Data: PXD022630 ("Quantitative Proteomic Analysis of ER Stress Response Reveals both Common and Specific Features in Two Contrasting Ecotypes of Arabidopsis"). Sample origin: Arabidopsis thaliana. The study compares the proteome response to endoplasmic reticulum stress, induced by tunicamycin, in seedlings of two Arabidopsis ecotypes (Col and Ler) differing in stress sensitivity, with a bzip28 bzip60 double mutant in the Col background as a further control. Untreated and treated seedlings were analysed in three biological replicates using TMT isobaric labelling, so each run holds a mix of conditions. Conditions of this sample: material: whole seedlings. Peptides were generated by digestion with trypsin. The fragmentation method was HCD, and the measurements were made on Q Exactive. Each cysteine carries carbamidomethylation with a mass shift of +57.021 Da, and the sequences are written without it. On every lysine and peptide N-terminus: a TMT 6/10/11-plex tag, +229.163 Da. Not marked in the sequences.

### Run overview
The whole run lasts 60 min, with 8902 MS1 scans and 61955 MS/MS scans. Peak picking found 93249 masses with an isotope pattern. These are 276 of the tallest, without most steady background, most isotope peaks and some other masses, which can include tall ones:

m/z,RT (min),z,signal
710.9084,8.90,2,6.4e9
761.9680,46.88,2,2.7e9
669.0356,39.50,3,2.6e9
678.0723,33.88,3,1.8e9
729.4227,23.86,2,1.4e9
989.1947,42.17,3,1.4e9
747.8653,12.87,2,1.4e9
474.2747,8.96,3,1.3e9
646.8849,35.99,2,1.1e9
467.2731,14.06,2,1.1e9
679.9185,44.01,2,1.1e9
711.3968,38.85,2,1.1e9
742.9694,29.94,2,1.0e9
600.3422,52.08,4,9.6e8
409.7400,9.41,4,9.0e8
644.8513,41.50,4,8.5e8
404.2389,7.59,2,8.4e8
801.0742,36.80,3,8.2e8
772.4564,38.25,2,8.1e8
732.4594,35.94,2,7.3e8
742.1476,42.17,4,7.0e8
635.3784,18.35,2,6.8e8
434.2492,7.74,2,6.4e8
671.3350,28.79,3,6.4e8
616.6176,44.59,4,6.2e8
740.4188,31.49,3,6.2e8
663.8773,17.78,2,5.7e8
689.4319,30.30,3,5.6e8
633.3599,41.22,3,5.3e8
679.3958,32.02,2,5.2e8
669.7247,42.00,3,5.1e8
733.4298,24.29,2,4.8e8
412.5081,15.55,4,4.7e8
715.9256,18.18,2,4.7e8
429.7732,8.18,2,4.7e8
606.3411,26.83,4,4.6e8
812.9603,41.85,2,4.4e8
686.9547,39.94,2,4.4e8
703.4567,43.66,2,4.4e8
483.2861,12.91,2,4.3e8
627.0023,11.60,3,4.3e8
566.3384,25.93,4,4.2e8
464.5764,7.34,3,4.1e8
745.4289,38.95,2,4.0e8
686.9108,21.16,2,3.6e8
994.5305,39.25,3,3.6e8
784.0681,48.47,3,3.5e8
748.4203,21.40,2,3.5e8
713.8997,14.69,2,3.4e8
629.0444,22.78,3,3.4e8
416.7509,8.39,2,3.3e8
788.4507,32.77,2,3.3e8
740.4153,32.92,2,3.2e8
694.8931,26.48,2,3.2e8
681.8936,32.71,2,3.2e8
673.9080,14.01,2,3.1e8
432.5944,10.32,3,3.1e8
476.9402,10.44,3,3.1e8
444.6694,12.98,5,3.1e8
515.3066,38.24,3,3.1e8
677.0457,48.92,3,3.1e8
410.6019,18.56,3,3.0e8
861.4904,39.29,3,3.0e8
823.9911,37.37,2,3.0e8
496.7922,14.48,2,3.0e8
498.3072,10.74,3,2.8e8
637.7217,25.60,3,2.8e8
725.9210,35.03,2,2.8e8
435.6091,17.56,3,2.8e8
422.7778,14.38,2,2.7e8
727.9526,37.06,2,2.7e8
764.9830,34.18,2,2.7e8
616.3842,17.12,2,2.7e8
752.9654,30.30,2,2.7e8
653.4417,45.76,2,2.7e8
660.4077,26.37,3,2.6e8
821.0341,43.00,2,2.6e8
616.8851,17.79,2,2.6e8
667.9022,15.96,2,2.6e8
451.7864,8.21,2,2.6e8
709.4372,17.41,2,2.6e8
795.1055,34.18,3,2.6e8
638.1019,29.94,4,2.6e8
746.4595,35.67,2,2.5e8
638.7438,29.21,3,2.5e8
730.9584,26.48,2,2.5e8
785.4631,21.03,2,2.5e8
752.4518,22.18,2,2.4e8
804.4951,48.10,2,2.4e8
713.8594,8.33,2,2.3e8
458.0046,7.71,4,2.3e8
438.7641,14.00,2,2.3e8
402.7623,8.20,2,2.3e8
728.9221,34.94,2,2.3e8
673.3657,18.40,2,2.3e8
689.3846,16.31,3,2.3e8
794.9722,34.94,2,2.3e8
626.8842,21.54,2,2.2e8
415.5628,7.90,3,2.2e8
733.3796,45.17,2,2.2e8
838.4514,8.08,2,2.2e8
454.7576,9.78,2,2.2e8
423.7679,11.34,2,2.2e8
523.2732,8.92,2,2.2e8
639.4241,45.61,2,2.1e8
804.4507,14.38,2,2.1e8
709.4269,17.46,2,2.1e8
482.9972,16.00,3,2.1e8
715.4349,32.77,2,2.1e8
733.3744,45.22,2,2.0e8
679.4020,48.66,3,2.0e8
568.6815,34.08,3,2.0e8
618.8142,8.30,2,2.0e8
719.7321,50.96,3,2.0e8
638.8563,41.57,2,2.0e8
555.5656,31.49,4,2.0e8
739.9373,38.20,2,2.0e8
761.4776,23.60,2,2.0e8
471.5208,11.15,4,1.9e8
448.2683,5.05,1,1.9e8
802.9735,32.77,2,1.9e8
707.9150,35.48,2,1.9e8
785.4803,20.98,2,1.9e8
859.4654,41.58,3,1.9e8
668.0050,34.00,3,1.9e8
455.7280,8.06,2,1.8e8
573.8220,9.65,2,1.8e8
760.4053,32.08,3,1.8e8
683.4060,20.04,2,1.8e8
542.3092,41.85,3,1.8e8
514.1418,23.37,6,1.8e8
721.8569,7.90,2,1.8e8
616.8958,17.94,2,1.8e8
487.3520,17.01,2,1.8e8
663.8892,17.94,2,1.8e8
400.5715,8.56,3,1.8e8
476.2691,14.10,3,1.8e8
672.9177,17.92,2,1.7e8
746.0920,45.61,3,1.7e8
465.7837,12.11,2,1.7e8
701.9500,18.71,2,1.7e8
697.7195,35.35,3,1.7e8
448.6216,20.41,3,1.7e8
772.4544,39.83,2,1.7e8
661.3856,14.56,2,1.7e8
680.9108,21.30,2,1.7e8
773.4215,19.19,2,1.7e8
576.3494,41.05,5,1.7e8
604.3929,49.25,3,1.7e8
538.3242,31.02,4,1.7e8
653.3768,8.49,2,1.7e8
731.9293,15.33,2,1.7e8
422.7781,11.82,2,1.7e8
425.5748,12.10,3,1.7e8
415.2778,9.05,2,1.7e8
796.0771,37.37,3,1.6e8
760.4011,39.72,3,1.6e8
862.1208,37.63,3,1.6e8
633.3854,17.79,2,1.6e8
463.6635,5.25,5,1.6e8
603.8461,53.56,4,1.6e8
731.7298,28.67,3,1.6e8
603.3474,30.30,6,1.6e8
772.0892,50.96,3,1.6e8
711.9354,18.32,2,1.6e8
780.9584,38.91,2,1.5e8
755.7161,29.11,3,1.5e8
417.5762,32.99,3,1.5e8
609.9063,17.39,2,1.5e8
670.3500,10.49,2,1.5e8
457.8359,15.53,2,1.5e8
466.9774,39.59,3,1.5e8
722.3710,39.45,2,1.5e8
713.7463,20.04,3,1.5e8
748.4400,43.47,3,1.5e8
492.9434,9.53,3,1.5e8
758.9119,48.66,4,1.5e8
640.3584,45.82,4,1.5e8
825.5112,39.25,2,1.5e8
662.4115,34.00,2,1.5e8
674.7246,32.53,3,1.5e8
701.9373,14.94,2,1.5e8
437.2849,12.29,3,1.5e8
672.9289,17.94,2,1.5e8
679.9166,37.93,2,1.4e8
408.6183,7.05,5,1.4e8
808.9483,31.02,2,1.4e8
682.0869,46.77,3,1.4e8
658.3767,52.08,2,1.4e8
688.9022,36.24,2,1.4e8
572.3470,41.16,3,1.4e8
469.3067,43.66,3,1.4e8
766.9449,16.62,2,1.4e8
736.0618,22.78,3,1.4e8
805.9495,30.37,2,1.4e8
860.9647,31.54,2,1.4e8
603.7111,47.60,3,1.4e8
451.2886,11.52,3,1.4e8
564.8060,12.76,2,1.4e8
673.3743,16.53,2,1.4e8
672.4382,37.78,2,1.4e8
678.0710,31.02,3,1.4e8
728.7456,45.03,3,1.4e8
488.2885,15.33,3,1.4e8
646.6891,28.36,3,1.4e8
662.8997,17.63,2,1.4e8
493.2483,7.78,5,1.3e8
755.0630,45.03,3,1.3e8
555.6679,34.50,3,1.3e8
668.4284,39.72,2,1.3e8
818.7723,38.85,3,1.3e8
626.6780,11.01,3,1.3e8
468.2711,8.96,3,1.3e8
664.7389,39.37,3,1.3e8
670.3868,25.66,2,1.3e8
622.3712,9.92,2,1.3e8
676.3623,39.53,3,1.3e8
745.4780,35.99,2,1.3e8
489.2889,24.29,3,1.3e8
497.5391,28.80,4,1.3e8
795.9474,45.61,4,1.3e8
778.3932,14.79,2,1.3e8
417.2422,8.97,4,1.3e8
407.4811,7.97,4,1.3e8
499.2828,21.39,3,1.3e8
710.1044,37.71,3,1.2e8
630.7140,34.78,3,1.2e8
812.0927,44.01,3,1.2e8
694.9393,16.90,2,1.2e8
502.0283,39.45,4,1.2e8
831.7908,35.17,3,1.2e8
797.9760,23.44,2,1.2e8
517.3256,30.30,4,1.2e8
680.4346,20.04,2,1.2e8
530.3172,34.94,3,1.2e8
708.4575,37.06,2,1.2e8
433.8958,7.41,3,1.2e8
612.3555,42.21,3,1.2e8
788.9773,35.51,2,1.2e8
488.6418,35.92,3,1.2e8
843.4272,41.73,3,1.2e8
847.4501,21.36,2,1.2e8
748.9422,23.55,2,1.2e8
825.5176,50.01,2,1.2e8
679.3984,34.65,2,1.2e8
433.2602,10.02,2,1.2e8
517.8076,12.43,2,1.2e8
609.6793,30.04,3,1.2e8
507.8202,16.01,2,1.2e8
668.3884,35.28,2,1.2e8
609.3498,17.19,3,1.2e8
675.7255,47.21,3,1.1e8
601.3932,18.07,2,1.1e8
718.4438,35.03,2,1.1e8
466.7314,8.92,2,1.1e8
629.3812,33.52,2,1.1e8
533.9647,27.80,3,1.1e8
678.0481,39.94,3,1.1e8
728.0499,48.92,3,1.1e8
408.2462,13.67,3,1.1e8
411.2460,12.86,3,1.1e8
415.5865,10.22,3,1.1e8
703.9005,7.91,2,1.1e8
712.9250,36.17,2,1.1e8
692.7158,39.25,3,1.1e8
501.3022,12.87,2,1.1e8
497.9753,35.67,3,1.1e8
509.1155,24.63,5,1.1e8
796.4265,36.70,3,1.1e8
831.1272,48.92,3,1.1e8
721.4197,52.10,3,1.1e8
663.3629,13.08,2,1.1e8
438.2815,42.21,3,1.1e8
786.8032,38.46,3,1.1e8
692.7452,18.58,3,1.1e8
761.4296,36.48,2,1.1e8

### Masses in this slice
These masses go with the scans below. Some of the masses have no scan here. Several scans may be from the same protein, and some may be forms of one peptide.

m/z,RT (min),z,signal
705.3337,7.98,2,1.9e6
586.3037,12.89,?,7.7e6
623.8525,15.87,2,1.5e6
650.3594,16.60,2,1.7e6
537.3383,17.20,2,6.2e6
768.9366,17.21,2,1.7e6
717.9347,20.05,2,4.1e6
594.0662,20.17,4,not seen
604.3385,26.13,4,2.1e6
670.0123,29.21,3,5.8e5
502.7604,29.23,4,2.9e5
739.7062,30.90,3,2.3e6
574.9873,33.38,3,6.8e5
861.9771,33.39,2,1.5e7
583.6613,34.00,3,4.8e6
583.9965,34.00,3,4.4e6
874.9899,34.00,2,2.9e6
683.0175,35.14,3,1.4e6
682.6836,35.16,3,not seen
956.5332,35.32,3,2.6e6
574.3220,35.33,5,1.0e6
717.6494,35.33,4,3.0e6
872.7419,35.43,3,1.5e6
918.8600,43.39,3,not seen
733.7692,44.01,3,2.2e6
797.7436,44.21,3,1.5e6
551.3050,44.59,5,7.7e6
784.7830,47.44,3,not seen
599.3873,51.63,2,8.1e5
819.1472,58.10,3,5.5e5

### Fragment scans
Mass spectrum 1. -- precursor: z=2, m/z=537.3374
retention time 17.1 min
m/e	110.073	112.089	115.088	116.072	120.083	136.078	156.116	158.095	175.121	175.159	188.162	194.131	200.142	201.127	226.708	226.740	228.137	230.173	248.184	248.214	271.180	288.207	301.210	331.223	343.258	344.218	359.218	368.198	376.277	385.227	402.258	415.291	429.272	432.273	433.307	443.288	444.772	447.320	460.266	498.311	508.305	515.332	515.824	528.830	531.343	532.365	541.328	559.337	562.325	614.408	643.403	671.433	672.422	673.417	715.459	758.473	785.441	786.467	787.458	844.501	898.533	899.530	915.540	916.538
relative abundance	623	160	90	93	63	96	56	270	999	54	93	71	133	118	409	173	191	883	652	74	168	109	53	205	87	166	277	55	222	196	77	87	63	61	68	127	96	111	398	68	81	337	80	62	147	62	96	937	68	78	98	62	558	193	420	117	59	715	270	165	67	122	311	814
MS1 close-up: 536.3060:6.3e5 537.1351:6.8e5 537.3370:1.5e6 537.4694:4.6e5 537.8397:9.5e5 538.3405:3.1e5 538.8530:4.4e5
Interpreted peaks: imm(R-17) = 112.089; y1-17 = 158.095; y1 = 175.121; internal IN-28 = 200.142; internal TV = 201.127; internal IN = 228.137; cleaved tag = 230.173; y2-17 = 271.180; y2 = 288.207; a1 = 331.223; b1 = 359.218; y3-17 = 385.227; a2 = 432.273; b2 = 460.266; y4-17 = 498.311; y4 = 515.332; a3 = 531.343; b3-18 = 541.328; b3 = 559.337; y5 = 614.408; b4 = 672.422; b4 iso1 = 673.417; y6 = 715.459; a5 = 758.473; b5 = 786.467; b5 iso1 = 787.458
Sequence: ETVINLR
Confidence: 90%

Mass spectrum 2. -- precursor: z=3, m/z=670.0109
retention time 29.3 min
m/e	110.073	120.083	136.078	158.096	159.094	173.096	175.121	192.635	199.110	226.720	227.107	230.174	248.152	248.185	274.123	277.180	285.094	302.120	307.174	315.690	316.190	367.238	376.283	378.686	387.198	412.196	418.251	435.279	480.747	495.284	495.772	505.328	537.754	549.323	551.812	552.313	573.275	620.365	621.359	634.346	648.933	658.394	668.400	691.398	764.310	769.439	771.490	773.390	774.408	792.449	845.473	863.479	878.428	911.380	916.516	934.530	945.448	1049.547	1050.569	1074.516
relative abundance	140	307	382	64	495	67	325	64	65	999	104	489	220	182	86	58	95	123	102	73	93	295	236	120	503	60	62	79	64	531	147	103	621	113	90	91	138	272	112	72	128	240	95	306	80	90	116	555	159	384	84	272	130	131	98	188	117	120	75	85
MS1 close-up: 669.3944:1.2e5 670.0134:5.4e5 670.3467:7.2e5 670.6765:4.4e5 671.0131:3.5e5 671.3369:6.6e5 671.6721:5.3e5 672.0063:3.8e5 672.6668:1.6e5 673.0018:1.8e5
Interpreted peaks: imm(H) = 110.073; imm(F) = 120.083; imm(Y) = 136.078; y1-17 = 158.096; imm(W) = 159.094; internal AT = 173.096; y1 = 175.121; cleaved tag = 230.174; b2^2 = 248.152; internal DW-28 = 274.123; internal DW = 302.120; b1 = 367.238; b4-17^2 = 378.686; b4^2 = 387.198; y3-17 = 418.251; y3 = 435.279; b6^2 = 537.754; y4 = 549.323; b7^2 = 573.275; y5 = 620.365; y5 iso1 = 621.359; y6 = 691.398; b4 = 773.390; y7 = 792.449; y8-18 = 845.473; y8 = 863.479; y9-18 = 916.516; y9 = 934.530; y10 = 1049.547; b6 = 1074.516
Sequence: HQYDWDAATAANFLR
Confidence: 99%

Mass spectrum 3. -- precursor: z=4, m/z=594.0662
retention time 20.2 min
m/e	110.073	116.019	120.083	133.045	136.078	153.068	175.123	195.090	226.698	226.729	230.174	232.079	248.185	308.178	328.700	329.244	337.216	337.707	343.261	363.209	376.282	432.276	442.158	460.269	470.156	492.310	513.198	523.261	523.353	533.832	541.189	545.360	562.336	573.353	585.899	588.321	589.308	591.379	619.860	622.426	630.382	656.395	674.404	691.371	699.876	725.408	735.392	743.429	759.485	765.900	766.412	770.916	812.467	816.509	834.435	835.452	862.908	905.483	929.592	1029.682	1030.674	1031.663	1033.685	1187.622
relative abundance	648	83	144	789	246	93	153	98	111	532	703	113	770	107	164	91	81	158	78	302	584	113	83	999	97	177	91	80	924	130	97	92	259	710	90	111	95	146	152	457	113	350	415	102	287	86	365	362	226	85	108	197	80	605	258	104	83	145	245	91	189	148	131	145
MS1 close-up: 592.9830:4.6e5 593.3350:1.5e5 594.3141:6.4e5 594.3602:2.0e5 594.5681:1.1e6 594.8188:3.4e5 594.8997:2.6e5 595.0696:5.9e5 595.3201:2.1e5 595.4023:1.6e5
Interpreted peaks: no ion series assigned
Sequence: unassigned

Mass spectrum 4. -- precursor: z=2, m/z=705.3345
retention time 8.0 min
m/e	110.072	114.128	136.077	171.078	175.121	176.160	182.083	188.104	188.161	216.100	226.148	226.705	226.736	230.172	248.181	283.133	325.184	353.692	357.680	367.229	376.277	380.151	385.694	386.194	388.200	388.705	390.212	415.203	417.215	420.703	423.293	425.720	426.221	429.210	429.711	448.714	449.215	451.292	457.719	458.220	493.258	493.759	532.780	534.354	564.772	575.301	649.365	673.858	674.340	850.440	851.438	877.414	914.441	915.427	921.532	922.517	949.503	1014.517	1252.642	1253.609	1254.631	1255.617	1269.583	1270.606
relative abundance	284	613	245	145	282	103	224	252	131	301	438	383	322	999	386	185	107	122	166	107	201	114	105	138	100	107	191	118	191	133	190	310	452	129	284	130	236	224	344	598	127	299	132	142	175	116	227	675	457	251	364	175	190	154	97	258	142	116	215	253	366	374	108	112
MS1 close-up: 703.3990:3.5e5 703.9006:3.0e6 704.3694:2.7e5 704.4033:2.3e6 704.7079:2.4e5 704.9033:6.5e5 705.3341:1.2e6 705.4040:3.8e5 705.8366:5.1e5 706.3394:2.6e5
Interpreted peaks: no ion series assigned
Sequence: unidentified

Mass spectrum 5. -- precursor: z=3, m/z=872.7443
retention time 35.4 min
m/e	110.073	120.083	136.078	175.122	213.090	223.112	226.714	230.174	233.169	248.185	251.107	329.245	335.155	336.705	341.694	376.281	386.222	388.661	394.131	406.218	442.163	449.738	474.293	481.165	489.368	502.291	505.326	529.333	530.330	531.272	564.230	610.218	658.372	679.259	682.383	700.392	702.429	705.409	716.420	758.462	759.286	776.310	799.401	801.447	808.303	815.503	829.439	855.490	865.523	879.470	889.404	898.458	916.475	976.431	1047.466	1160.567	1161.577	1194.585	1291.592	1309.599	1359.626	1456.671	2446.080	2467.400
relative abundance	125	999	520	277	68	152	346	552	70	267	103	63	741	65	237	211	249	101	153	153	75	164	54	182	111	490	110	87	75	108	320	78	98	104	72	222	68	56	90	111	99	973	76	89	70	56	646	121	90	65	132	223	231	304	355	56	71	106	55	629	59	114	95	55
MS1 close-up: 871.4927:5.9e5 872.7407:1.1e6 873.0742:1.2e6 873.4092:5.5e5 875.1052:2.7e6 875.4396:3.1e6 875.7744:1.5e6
Interpreted peaks: imm(F) = 120.083; imm(Y) = 136.078; y1 = 175.122; internal PD = 213.090; internal SY-28 = 223.112; cleaved tag = 230.174; internal SY = 251.107; y2 = 335.155; y6^2 = 388.661; internal YDD = 394.131; internal PDND = 442.163; a3 = 474.293; internal SYDD = 481.165; b3 = 502.291; y4 = 564.230; y5 = 679.259; b5-18 = 682.383; b5 = 700.392; y6-17 = 759.286; y6 = 776.310; a6 = 801.447; b6 = 829.439; y7 = 889.404; b7-18 = 898.458; b7 = 916.475; y8 = 976.431; y9 = 1047.466; y10 = 1160.567; y10 iso1 = 1161.577; b10-18 = 1291.592; b10 = 1309.599; b11 = 1456.671
Sequence: TGNPTESYDDFLASLPDNDCR
Confidence: 99%

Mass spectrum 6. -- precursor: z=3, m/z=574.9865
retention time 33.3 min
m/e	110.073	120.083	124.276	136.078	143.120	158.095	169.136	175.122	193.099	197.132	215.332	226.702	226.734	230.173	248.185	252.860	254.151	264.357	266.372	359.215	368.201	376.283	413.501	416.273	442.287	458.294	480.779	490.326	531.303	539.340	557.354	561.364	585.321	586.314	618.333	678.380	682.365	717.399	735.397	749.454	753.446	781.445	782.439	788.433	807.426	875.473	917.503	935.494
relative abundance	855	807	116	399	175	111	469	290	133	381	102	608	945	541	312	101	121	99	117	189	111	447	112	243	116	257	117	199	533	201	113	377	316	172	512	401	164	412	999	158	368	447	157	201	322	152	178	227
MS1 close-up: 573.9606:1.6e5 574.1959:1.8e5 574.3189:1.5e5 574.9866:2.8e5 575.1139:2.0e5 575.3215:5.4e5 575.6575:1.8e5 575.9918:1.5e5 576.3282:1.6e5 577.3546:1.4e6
Interpreted peaks: imm(F) = 120.083; y1-17 = 158.095; y1 = 175.122; cleaved tag = 230.173; b2 = 416.273; b3 = 531.303; y5 = 618.333; b4 = 678.380; y6 = 717.399; b5 = 735.397; y7 = 788.433; y8 = 875.473; b7-18 = 917.503; b7 = 935.494
Sequence: VSDFGLSAVSDQIR
Confidence: 99%

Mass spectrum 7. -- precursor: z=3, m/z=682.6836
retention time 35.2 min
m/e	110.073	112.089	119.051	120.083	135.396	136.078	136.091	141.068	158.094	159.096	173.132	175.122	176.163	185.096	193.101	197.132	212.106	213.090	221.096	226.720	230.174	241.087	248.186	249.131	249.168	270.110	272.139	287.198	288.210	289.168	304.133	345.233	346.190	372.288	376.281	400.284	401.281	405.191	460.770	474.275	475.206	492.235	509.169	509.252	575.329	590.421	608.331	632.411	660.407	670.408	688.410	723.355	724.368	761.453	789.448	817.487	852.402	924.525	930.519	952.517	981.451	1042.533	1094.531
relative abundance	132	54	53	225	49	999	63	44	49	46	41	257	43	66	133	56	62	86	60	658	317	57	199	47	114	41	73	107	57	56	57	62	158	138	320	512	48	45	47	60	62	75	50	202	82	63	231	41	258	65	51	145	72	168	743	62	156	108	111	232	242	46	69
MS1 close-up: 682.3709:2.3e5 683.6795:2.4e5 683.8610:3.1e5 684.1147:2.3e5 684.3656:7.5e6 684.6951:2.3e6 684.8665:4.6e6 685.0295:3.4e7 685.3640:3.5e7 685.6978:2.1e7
Interpreted peaks: imm(R-17) = 112.089; imm(Y) = 136.078; y1-17 = 158.094; y1 = 175.122; internal YG-28 = 193.101; internal YG = 221.096; cleaved tag = 230.174; y2-17 = 272.139; b1 = 287.198; y2 = 289.168; y3 = 346.190; a2 = 372.288; b2 = 400.284; b2 iso1 = 401.281; y4-17 = 492.235; y4 = 509.252; y5 = 608.331; a4 = 632.411; b4 = 660.407; y6 = 723.355; y6 iso1 = 724.368; a5 = 761.453; b5 = 789.448; y7 = 852.402; a6 = 924.525; b6 = 952.517; y8 = 981.451; y9 = 1094.531
Sequence: GIPYEYIEEDVYGNR
Confidence: 99%

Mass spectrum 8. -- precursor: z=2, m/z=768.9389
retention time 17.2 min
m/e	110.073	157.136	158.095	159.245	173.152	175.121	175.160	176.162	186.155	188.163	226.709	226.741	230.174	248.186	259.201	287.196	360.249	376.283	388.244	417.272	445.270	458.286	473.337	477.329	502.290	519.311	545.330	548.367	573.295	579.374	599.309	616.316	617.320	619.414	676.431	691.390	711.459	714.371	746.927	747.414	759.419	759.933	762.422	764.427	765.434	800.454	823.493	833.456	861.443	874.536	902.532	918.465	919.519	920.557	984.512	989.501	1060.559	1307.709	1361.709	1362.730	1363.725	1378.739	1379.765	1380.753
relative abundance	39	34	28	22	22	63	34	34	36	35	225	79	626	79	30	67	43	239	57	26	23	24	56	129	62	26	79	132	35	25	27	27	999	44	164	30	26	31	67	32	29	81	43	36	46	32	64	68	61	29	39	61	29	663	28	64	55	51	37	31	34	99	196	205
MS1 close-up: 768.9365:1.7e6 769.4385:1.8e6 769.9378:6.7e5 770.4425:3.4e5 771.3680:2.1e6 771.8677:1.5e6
Interpreted peaks: cleaved tag = 230.174; a1 = 259.201; b1 = 287.196; a2 = 360.249; y1 = 376.283; b2 = 388.244; a3 = 417.272; b3 = 445.270; y2 = 477.329; b4 = 502.290; y3 = 548.367; b5-18 = 599.309; b5 = 617.320; y4 = 619.414; y5 = 676.431; b6 = 714.371; parent-18^2 = 759.933; y6 = 823.493; a7 = 833.456; b7 = 861.443; y7-18 = 902.532; b8 = 918.465; y7 = 920.557; b9 = 989.501; b10 = 1060.559
Sequence: GTGGDPFGAATK
Confidence: 99%

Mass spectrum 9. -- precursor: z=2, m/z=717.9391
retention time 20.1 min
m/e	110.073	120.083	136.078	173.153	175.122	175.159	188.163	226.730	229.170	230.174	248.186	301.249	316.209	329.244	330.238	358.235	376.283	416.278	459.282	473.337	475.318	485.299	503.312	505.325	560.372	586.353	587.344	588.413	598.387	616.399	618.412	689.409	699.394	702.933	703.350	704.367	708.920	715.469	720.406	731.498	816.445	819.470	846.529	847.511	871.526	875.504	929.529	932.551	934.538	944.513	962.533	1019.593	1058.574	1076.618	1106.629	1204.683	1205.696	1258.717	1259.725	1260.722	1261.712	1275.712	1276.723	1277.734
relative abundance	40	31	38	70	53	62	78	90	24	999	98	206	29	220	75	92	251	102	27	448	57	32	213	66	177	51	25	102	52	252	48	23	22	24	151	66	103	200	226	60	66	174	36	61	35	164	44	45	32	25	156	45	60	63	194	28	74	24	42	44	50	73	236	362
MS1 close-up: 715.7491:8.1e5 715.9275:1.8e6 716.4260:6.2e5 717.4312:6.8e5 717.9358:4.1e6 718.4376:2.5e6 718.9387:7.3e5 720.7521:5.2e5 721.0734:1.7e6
Interpreted peaks: cleaved tag = 230.174; a1 = 301.249; b1 = 329.244; y1 = 376.283; b2 = 416.278; y2 = 473.337; a3 = 475.318; b3-18 = 485.299; b3 = 503.312; y3 = 560.372; b4-18 = 598.387; b4 = 616.399; b5 = 715.469; y4 = 720.406; y5 = 819.470; a6 = 847.511; b6 = 875.504; y6 = 932.551; a7 = 934.538; b7 = 962.533; y7 = 1019.593; y8 = 1106.629
Sequence: VSSIVCSPK
Confidence: 99%

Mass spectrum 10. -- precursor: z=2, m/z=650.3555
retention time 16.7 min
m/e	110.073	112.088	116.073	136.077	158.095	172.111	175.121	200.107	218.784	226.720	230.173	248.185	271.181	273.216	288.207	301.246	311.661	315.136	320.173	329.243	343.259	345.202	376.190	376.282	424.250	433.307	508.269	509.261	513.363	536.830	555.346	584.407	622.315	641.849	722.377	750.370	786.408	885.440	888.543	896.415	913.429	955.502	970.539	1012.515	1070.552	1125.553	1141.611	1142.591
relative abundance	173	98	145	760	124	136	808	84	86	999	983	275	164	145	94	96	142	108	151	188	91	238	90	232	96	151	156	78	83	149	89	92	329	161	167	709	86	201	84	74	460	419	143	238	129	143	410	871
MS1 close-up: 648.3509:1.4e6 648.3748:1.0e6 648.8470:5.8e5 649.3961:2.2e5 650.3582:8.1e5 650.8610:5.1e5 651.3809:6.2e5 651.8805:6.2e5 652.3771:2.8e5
Interpreted peaks: imm(R-17) = 112.088; imm(Y) = 136.077; y1-17 = 158.095; y1 = 175.121; cleaved tag = 230.173; y2-17 = 271.181; y2 = 288.207; b1 = 345.202; b2 = 508.269; b3 = 622.315; parent-17^2 = 641.849; a4 = 722.377; b4 = 750.370; a5 = 885.440; b5-17 = 896.415; b5 = 913.429; y7 = 955.502; b6 = 1012.515
Sequence: DYNQYVLR
Confidence: 99%

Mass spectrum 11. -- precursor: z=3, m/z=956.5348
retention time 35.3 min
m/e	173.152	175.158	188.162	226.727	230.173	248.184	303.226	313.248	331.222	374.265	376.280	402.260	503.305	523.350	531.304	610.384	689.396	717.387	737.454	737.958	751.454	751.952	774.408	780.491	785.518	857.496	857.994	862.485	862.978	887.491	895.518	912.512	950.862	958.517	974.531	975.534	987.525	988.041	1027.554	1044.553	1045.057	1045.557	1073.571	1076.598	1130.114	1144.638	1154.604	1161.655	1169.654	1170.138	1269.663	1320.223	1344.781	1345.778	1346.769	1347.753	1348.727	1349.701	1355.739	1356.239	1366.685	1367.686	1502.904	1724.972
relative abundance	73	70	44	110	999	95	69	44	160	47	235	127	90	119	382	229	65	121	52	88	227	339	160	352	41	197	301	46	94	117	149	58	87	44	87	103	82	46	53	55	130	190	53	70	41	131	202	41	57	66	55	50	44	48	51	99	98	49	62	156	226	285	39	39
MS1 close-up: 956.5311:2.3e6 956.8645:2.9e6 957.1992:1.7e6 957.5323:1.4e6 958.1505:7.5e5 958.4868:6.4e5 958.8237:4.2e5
Interpreted peaks: cleaved tag = 230.173; a1 = 303.226; b1 = 331.222; a2 = 374.265; y1 = 376.280; b2 = 402.260; a3 = 503.305; y2 = 523.350; b3 = 531.304; y3 = 610.384; a4 = 689.396; b4 = 717.387; b10^2 = 751.454; b10^2 iso1 = 751.952; b5 = 774.408; y5 = 780.491; b12^2 = 857.496; b12^2 iso1 = 857.994; y12^2 = 862.485; y12^2 iso1 = 862.978; b6 = 887.491; y6 = 895.518; parent-17^3 = 950.862; b7 = 974.531; b7 iso1 = 975.534; b8-18 = 1027.554; b16^2 = 1044.553; b16^2 iso1 = 1045.057; b8 = 1045.557; b9 = 1144.638; y9 = 1154.604; y11 = 1366.685; y11 iso1 = 1367.686
Sequence: TAEWGLSAVKPDSGDDGISFK
Confidence: 99%

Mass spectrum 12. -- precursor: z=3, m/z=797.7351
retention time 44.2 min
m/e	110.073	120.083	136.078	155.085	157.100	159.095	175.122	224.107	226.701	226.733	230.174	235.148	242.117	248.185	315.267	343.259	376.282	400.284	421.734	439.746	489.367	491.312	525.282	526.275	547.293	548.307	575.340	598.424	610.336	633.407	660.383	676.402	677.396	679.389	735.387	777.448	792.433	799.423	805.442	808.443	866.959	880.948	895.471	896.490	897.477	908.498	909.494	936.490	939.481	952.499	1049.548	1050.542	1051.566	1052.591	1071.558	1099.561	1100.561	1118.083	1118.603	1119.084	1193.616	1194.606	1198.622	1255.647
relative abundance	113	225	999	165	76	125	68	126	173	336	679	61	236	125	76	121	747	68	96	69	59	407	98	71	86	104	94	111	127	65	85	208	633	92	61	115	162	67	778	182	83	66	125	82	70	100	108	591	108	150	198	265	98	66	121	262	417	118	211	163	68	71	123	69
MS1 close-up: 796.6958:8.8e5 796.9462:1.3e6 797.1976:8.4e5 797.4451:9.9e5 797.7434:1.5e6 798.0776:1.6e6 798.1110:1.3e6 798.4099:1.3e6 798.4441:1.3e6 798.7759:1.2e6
Interpreted peaks: imm(F) = 120.083; imm(Y) = 136.078; internal PG = 155.085; internal VG = 157.100; imm(W) = 159.095; internal GSP-18 = 224.107; cleaved tag = 230.174; internal GSP = 242.117; a1 = 315.267; b1 = 343.259; y1 = 376.282; b2 = 400.284; y2 = 491.312; y7^2 = 525.282; b4 = 676.402; y3 = 677.396; a5 = 777.448; b5 = 805.442; y4 = 808.443; y5 = 895.471; y5 iso1 = 896.490; a6 = 908.498; a6 iso1 = 909.494; b6 = 936.490; y6 = 952.499; y7 = 1049.548; a7 = 1071.558; b7 = 1099.561; y9 = 1193.616; y9 iso1 = 1194.606; b8 = 1198.622; b9 = 1255.647
Sequence: IGFEEMYVGSPGSMWDK
Confidence: 99%

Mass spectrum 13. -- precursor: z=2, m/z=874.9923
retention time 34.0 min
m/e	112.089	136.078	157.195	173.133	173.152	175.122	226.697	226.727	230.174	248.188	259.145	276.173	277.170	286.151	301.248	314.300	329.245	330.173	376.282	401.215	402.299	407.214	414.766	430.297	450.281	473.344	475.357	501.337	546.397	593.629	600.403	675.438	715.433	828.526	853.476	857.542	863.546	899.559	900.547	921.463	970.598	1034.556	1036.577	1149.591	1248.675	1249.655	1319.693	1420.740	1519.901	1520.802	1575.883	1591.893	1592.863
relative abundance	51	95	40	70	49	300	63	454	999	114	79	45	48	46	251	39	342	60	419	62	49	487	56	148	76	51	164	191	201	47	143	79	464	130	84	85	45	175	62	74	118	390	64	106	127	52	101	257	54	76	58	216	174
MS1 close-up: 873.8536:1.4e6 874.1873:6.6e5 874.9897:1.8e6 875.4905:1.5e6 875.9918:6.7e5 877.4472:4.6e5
Interpreted peaks: imm(R-17) = 112.089; y1 = 175.122; cleaved tag = 230.174; y2-17 = 259.145; y2 = 276.173; internal AVD = 286.151; a1 = 301.248; b1 = 329.245; a2 = 402.299; y3 = 407.214; b2 = 430.297; a3 = 473.344; b3 = 501.337; b4 = 600.403; b5 = 715.433; b6 = 828.526; b7 = 899.559; y9 = 921.463; b8 = 970.598; y10 = 1034.556; y11 = 1149.591; y12 = 1248.675; y13 = 1319.693; y14 = 1420.740
Sequence: VTAVDLAASGIDMTR
Confidence: 99%

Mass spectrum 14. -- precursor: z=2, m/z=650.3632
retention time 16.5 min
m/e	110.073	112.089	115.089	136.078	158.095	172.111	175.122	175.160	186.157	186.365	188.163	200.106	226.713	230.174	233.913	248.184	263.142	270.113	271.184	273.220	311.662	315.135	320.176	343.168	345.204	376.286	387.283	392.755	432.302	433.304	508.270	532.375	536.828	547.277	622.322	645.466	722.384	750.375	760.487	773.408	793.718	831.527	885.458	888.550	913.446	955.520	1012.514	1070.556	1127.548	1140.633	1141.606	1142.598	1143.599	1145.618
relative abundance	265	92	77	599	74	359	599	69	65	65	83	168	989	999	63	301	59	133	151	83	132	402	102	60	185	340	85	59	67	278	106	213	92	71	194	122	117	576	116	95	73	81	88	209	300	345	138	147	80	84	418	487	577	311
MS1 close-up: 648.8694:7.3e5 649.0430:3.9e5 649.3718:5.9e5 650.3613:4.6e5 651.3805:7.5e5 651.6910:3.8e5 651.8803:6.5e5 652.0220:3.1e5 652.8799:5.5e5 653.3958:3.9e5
The same precursor as scan 10 and at about the same time. The peaks in common include that scan's b1, b2, b3, b4, b5, b6, y1 and y7.
Interpreted peaks: imm(R-17) = 112.089; imm(Y) = 136.078; y1-17 = 158.095; y1 = 175.122; cleaved tag = 230.174; y2-17 = 271.184; b1 = 345.204; y3 = 387.283; b2 = 508.270; b3 = 622.322; a4 = 722.384; b4 = 750.375; a5 = 885.458; b5 = 913.446; y7 = 955.520; b6 = 1012.514
Sequence: DYNQYVLR
Confidence: 99%

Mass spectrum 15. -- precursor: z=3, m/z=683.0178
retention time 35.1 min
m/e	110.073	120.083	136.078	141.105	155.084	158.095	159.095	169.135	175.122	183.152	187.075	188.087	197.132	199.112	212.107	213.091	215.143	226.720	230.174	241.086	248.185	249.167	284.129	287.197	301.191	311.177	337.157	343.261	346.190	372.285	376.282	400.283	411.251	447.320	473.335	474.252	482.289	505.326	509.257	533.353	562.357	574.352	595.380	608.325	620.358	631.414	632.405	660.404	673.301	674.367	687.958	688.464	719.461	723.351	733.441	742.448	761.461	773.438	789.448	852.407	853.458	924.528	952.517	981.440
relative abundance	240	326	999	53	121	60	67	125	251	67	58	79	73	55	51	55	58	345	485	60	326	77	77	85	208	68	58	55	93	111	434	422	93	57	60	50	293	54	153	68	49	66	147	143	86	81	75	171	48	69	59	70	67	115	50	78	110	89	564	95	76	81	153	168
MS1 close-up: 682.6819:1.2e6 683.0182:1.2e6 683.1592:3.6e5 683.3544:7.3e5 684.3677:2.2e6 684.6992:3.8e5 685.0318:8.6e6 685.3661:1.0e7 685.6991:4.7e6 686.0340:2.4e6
Interpreted peaks: imm(Y) = 136.078; y1-17 = 158.095; y1 = 175.122; cleaved tag = 230.174; b1 = 287.197; y3 = 346.190; a2 = 372.285; b2 = 400.283; y4 = 509.257; y5 = 608.325; a4 = 632.405; b4 = 660.404; y6 = 723.351; a5 = 761.461; b5 = 789.448; y7 = 852.407; a6 = 924.528; b6 = 952.517; y8 = 981.440
Sequence: GIPYEYIEEDVYGNR selected as M+1
Confidence: 99%

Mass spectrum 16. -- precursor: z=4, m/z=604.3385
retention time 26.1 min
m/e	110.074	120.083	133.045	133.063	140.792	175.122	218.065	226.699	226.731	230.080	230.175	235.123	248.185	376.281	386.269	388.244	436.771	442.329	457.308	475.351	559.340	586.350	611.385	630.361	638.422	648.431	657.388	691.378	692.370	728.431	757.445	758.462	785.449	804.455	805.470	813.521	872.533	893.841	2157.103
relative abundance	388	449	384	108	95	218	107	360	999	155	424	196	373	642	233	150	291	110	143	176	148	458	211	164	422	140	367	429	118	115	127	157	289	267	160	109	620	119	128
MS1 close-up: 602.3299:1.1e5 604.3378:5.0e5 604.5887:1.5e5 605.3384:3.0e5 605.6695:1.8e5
Interpreted peaks: imm(H) = 110.074; imm(C(cam)) = 133.045; cleaved tag = 230.175; y1 = 376.281; y4^2 = 388.244; y5^2 = 436.771; b2 = 457.308; y2 = 475.351; b3 = 586.350; y3 = 638.422; b4 = 657.388; b5 = 728.431; a6 = 757.445; y4-17 = 758.462; b6 = 785.449; y5 = 872.533
Sequence: VQEAAGCLGVDNVPHYVK
Confidence: 99%

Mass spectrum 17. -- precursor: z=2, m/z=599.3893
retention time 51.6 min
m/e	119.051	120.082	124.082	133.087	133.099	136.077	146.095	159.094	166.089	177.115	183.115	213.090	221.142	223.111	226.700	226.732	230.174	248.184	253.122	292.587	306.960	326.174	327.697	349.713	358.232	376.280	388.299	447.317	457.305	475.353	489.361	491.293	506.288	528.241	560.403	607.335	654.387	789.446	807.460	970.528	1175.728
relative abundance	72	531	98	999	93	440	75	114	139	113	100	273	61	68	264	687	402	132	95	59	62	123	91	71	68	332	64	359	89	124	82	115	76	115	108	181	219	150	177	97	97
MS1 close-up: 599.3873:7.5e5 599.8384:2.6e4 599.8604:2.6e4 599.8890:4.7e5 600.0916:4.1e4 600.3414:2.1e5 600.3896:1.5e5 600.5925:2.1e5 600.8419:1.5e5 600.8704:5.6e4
Interpreted peaks: no ion series assigned
Sequence: no reliable match

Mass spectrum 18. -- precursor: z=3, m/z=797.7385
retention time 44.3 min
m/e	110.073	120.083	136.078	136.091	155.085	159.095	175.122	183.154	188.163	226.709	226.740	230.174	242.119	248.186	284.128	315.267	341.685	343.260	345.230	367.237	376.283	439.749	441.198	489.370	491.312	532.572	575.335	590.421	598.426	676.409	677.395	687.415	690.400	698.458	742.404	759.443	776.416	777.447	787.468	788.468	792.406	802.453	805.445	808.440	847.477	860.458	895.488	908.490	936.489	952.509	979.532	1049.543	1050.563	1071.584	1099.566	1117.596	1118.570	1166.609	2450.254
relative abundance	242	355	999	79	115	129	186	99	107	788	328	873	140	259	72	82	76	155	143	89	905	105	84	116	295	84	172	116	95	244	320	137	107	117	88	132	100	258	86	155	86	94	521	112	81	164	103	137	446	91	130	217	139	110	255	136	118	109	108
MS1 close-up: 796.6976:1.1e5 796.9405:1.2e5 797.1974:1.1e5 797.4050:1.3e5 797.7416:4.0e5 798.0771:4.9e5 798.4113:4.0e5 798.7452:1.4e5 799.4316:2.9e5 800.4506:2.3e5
Same precursor as scan 12 and at about the same time. Shared peaks include that scan's b6, b7, y1, y2, y3, y4, y6 and y7.
Interpreted peaks: imm(F) = 120.083; imm(Y) = 136.078; internal PG = 155.085; imm(W) = 159.095; cleaved tag = 230.174; internal GSP = 242.119; a1 = 315.267; b1 = 343.260; y1 = 376.283; y2 = 491.312; b4 = 676.409; y3 = 677.395; a5 = 777.447; b5 = 805.445; y4 = 808.440; a6 = 908.490; b6 = 936.489; y6 = 952.509; y7 = 1049.543; y7 iso1 = 1050.563; b7 = 1099.566; y8-18 = 1118.570
Sequence: IGFEEMYVGSPGSMWDK
Confidence: 99%

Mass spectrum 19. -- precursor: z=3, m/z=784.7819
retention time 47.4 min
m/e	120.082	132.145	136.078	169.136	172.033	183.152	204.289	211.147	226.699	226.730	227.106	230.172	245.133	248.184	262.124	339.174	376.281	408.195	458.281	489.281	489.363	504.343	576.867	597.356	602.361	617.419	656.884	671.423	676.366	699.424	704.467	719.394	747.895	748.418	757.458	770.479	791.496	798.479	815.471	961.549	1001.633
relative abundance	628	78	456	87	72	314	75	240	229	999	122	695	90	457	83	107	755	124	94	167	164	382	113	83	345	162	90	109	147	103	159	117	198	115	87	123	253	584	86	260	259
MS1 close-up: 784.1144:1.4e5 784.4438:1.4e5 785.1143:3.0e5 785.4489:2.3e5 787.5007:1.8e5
Interpreted peaks: imm(F) = 120.082; imm(Y) = 136.078; internal LP-28 = 183.152; internal LP = 211.147; internal EP = 227.106; cleaved tag = 230.172; internal FN = 262.124; y1 = 376.281; b2 = 489.281; y2 = 504.343; b3 = 602.361; y3 = 617.419; a4 = 671.423; b4 = 699.424; y4 = 704.467; y5 = 791.496; b5 = 798.479; b6 = 961.549; y7 = 1001.633
Sequence: VCLPVYFNEPLSSLQK
Confidence: 50%
Could also be: VCLPVYFNEPISSLQK, 50%
The I/L forms fit the peaks equally well.

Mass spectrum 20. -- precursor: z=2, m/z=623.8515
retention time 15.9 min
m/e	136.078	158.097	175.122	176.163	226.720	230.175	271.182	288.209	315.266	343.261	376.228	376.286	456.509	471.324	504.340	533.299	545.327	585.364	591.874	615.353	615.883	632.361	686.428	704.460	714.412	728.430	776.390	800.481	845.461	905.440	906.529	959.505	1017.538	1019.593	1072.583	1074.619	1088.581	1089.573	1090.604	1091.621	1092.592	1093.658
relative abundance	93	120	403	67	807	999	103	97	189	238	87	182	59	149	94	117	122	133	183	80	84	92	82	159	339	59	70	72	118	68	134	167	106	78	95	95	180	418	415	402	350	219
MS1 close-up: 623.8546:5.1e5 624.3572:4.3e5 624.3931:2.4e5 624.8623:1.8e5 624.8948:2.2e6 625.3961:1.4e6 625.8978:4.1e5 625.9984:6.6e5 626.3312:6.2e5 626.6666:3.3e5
Interpreted peaks: y1-17 = 158.097; y1 = 175.122; cleaved tag = 230.175; y2-17 = 271.182; y2 = 288.209; a1 = 315.266; b1 = 343.261; b2 = 471.324; y4 = 533.299; b3 = 585.364; parent-17^2 = 615.353; b4 = 714.412; y6 = 776.390; b5 = 845.461; b6 = 959.505; b7 = 1072.583
Sequence: LQNEMNLR
Confidence: 99%

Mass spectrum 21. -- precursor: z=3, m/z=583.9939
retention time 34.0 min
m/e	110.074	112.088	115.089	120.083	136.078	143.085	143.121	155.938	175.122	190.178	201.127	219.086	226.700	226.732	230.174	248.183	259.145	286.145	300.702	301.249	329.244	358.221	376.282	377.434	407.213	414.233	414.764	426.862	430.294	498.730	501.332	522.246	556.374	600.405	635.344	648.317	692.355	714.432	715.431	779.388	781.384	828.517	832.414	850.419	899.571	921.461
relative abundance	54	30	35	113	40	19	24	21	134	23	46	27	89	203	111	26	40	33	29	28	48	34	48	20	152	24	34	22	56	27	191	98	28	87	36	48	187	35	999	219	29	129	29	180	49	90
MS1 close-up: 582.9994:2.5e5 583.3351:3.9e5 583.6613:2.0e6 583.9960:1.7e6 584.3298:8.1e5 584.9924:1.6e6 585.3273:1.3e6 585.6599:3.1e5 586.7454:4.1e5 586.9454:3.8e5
Interpreted peaks: imm(R-17) = 112.088; internal AA-28 = 115.089; internal AA = 143.085; y1 = 175.122; cleaved tag = 230.174; y2-17 = 259.145; internal AVD = 286.145; a1 = 301.249; b1 = 329.244; y3 = 407.213; b2 = 430.294; b3 = 501.332; y4 = 522.246; b4 = 600.405; y6 = 692.355; b5 = 715.431; y7 = 779.388; b6 = 828.517; y8-18 = 832.414; y8 = 850.419; y9 = 921.461
Sequence: VTAVDLAASGIDMTR selected as M+1
Confidence: 99%

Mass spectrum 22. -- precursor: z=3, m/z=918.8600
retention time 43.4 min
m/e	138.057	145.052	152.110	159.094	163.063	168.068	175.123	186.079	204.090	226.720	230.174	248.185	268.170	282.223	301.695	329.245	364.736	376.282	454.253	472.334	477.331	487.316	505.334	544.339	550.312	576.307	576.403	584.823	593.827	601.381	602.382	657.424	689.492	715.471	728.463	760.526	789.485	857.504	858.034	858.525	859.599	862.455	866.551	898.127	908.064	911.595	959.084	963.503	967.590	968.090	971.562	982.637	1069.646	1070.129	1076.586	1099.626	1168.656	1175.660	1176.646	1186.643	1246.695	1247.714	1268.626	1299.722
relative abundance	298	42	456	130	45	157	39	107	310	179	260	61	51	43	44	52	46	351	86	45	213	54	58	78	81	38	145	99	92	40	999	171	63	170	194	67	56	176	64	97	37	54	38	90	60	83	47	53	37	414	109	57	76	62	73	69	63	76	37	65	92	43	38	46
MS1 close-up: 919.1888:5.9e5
Interpreted peaks: no ion series assigned
Sequence: unidentified

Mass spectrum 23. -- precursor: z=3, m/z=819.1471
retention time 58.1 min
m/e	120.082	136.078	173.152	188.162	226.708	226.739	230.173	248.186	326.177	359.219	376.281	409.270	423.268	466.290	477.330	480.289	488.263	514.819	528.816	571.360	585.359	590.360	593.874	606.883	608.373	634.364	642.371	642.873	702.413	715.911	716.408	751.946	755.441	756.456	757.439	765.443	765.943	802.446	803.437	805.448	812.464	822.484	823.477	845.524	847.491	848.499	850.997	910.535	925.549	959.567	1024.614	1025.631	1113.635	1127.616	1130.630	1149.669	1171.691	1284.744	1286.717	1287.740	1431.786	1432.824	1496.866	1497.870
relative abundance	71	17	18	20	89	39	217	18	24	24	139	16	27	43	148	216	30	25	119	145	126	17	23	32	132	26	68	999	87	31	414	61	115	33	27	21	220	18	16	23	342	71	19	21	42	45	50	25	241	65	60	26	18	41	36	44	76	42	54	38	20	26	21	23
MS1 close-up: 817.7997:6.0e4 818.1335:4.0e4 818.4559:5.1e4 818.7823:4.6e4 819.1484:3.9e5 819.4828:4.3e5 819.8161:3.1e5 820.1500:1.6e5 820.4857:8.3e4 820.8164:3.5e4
Interpreted peaks: imm(F) = 120.082; cleaved tag = 230.173; internal PID = 326.177; b1 = 359.219; y1 = 376.281; b3^2 = 423.268; y2 = 477.330; b4^2 = 480.289; b2 = 488.263; b5^2 = 528.816; b6^2 = 585.359; y3-18 = 590.360; y3 = 608.373; b7-17^2 = 634.364; b7^2 = 642.873; b8^2 = 716.408; y4 = 755.441; y4 iso1 = 756.456; b9^2 = 765.943; y5 = 812.464; b10^2 = 822.484; b3 = 845.524; b11^2 = 850.997; y6 = 925.549; b4 = 959.567; y7 = 1024.614; y7 iso1 = 1025.631; y8 = 1171.691; b7 = 1284.744; y9 = 1286.717; y9 iso1 = 1287.740; y11 = 1496.866; y11 iso1 = 1497.870
Sequence: EEKNPIDFVLGFMTK
Confidence: 99%

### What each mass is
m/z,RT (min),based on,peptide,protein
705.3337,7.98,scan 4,not assigned,-
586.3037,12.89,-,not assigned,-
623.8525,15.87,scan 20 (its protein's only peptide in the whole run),LQNEMNLR,MAD1 (rests on one peptide)
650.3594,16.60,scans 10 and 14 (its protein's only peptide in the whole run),DYNQYVLR,CCT2 (rests on one peptide)
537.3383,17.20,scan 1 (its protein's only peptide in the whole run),ETVINLR,At5g14450 (rests on one peptide)
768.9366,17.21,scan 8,GTGGDPFGAATK,XYLA
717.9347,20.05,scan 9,VSSIVCSPK,At5g22620
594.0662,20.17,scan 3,not assigned,-
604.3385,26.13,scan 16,VQEAAGCLGVDNVPHYVK,At5g22620
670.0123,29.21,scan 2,HQYDWDAATAANFLR,XYLA
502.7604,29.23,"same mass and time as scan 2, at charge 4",HQYDWDAATAANFLR,XYLA
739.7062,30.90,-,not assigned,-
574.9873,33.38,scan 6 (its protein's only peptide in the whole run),VSDFGLSAVSDQIR,CIPK19 (or a close relative) (rests on one peptide)
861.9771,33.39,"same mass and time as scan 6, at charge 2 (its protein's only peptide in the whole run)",VSDFGLSAVSDQIR,CIPK19 (or a close relative) (rests on one peptide)
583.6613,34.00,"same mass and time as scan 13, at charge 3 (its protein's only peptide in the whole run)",VTAVDLAASGIDMTR,MES3 (rests on one peptide)
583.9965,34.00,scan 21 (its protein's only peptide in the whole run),VTAVDLAASGIDMTR selected as M+1,MES3 (rests on one peptide)
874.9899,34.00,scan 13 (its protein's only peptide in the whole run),VTAVDLAASGIDMTR,MES3 (rests on one peptide)
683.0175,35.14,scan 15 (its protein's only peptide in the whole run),GIPYEYIEEDVYGNR selected as M+1,GSTU8 (rests on one peptide)
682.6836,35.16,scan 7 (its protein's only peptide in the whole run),GIPYEYIEEDVYGNR,GSTU8 (rests on one peptide)
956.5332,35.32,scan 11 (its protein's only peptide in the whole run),TAEWGLSAVKPDSGDDGISFK,PHOT2 (rests on one peptide)
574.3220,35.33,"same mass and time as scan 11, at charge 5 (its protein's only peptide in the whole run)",TAEWGLSAVKPDSGDDGISFK,PHOT2 (rests on one peptide)
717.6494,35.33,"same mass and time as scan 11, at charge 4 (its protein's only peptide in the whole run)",TAEWGLSAVKPDSGDDGISFK,PHOT2 (rests on one peptide)
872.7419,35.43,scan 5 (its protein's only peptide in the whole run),TGNPTESYDDFLASLPDNDCR,ADF6 (rests on one peptide)
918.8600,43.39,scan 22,not assigned,-
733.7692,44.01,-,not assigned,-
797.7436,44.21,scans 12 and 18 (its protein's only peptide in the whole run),IGFEEMYVGSPGSMWDK,PNSB2 (rests on one peptide)
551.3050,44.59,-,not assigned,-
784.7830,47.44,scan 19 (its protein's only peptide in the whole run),VCLPVYFNEPLSSLQK (I or L uncertain),ORP1A (or a close relative) (rests on one peptide)
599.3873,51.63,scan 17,not assigned,-
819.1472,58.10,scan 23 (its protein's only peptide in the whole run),EEKNPIDFVLGFMTK,F13I12.120 (rests on one peptide)

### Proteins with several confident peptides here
- Scans 2 and 8: 2 peptides of Xylose isomerase (XYLA, Q9FKK7). These scans cover residues 95-106 and 282-296 of its 477 residues.
- Scans 9 and 16: 2 peptides of Probable 2-carboxy-D-arabinitol-1-phosphatase (At5g22620, Q9FNJ9). These scans cover residues 314-322 and 335-352 of its 482 residues.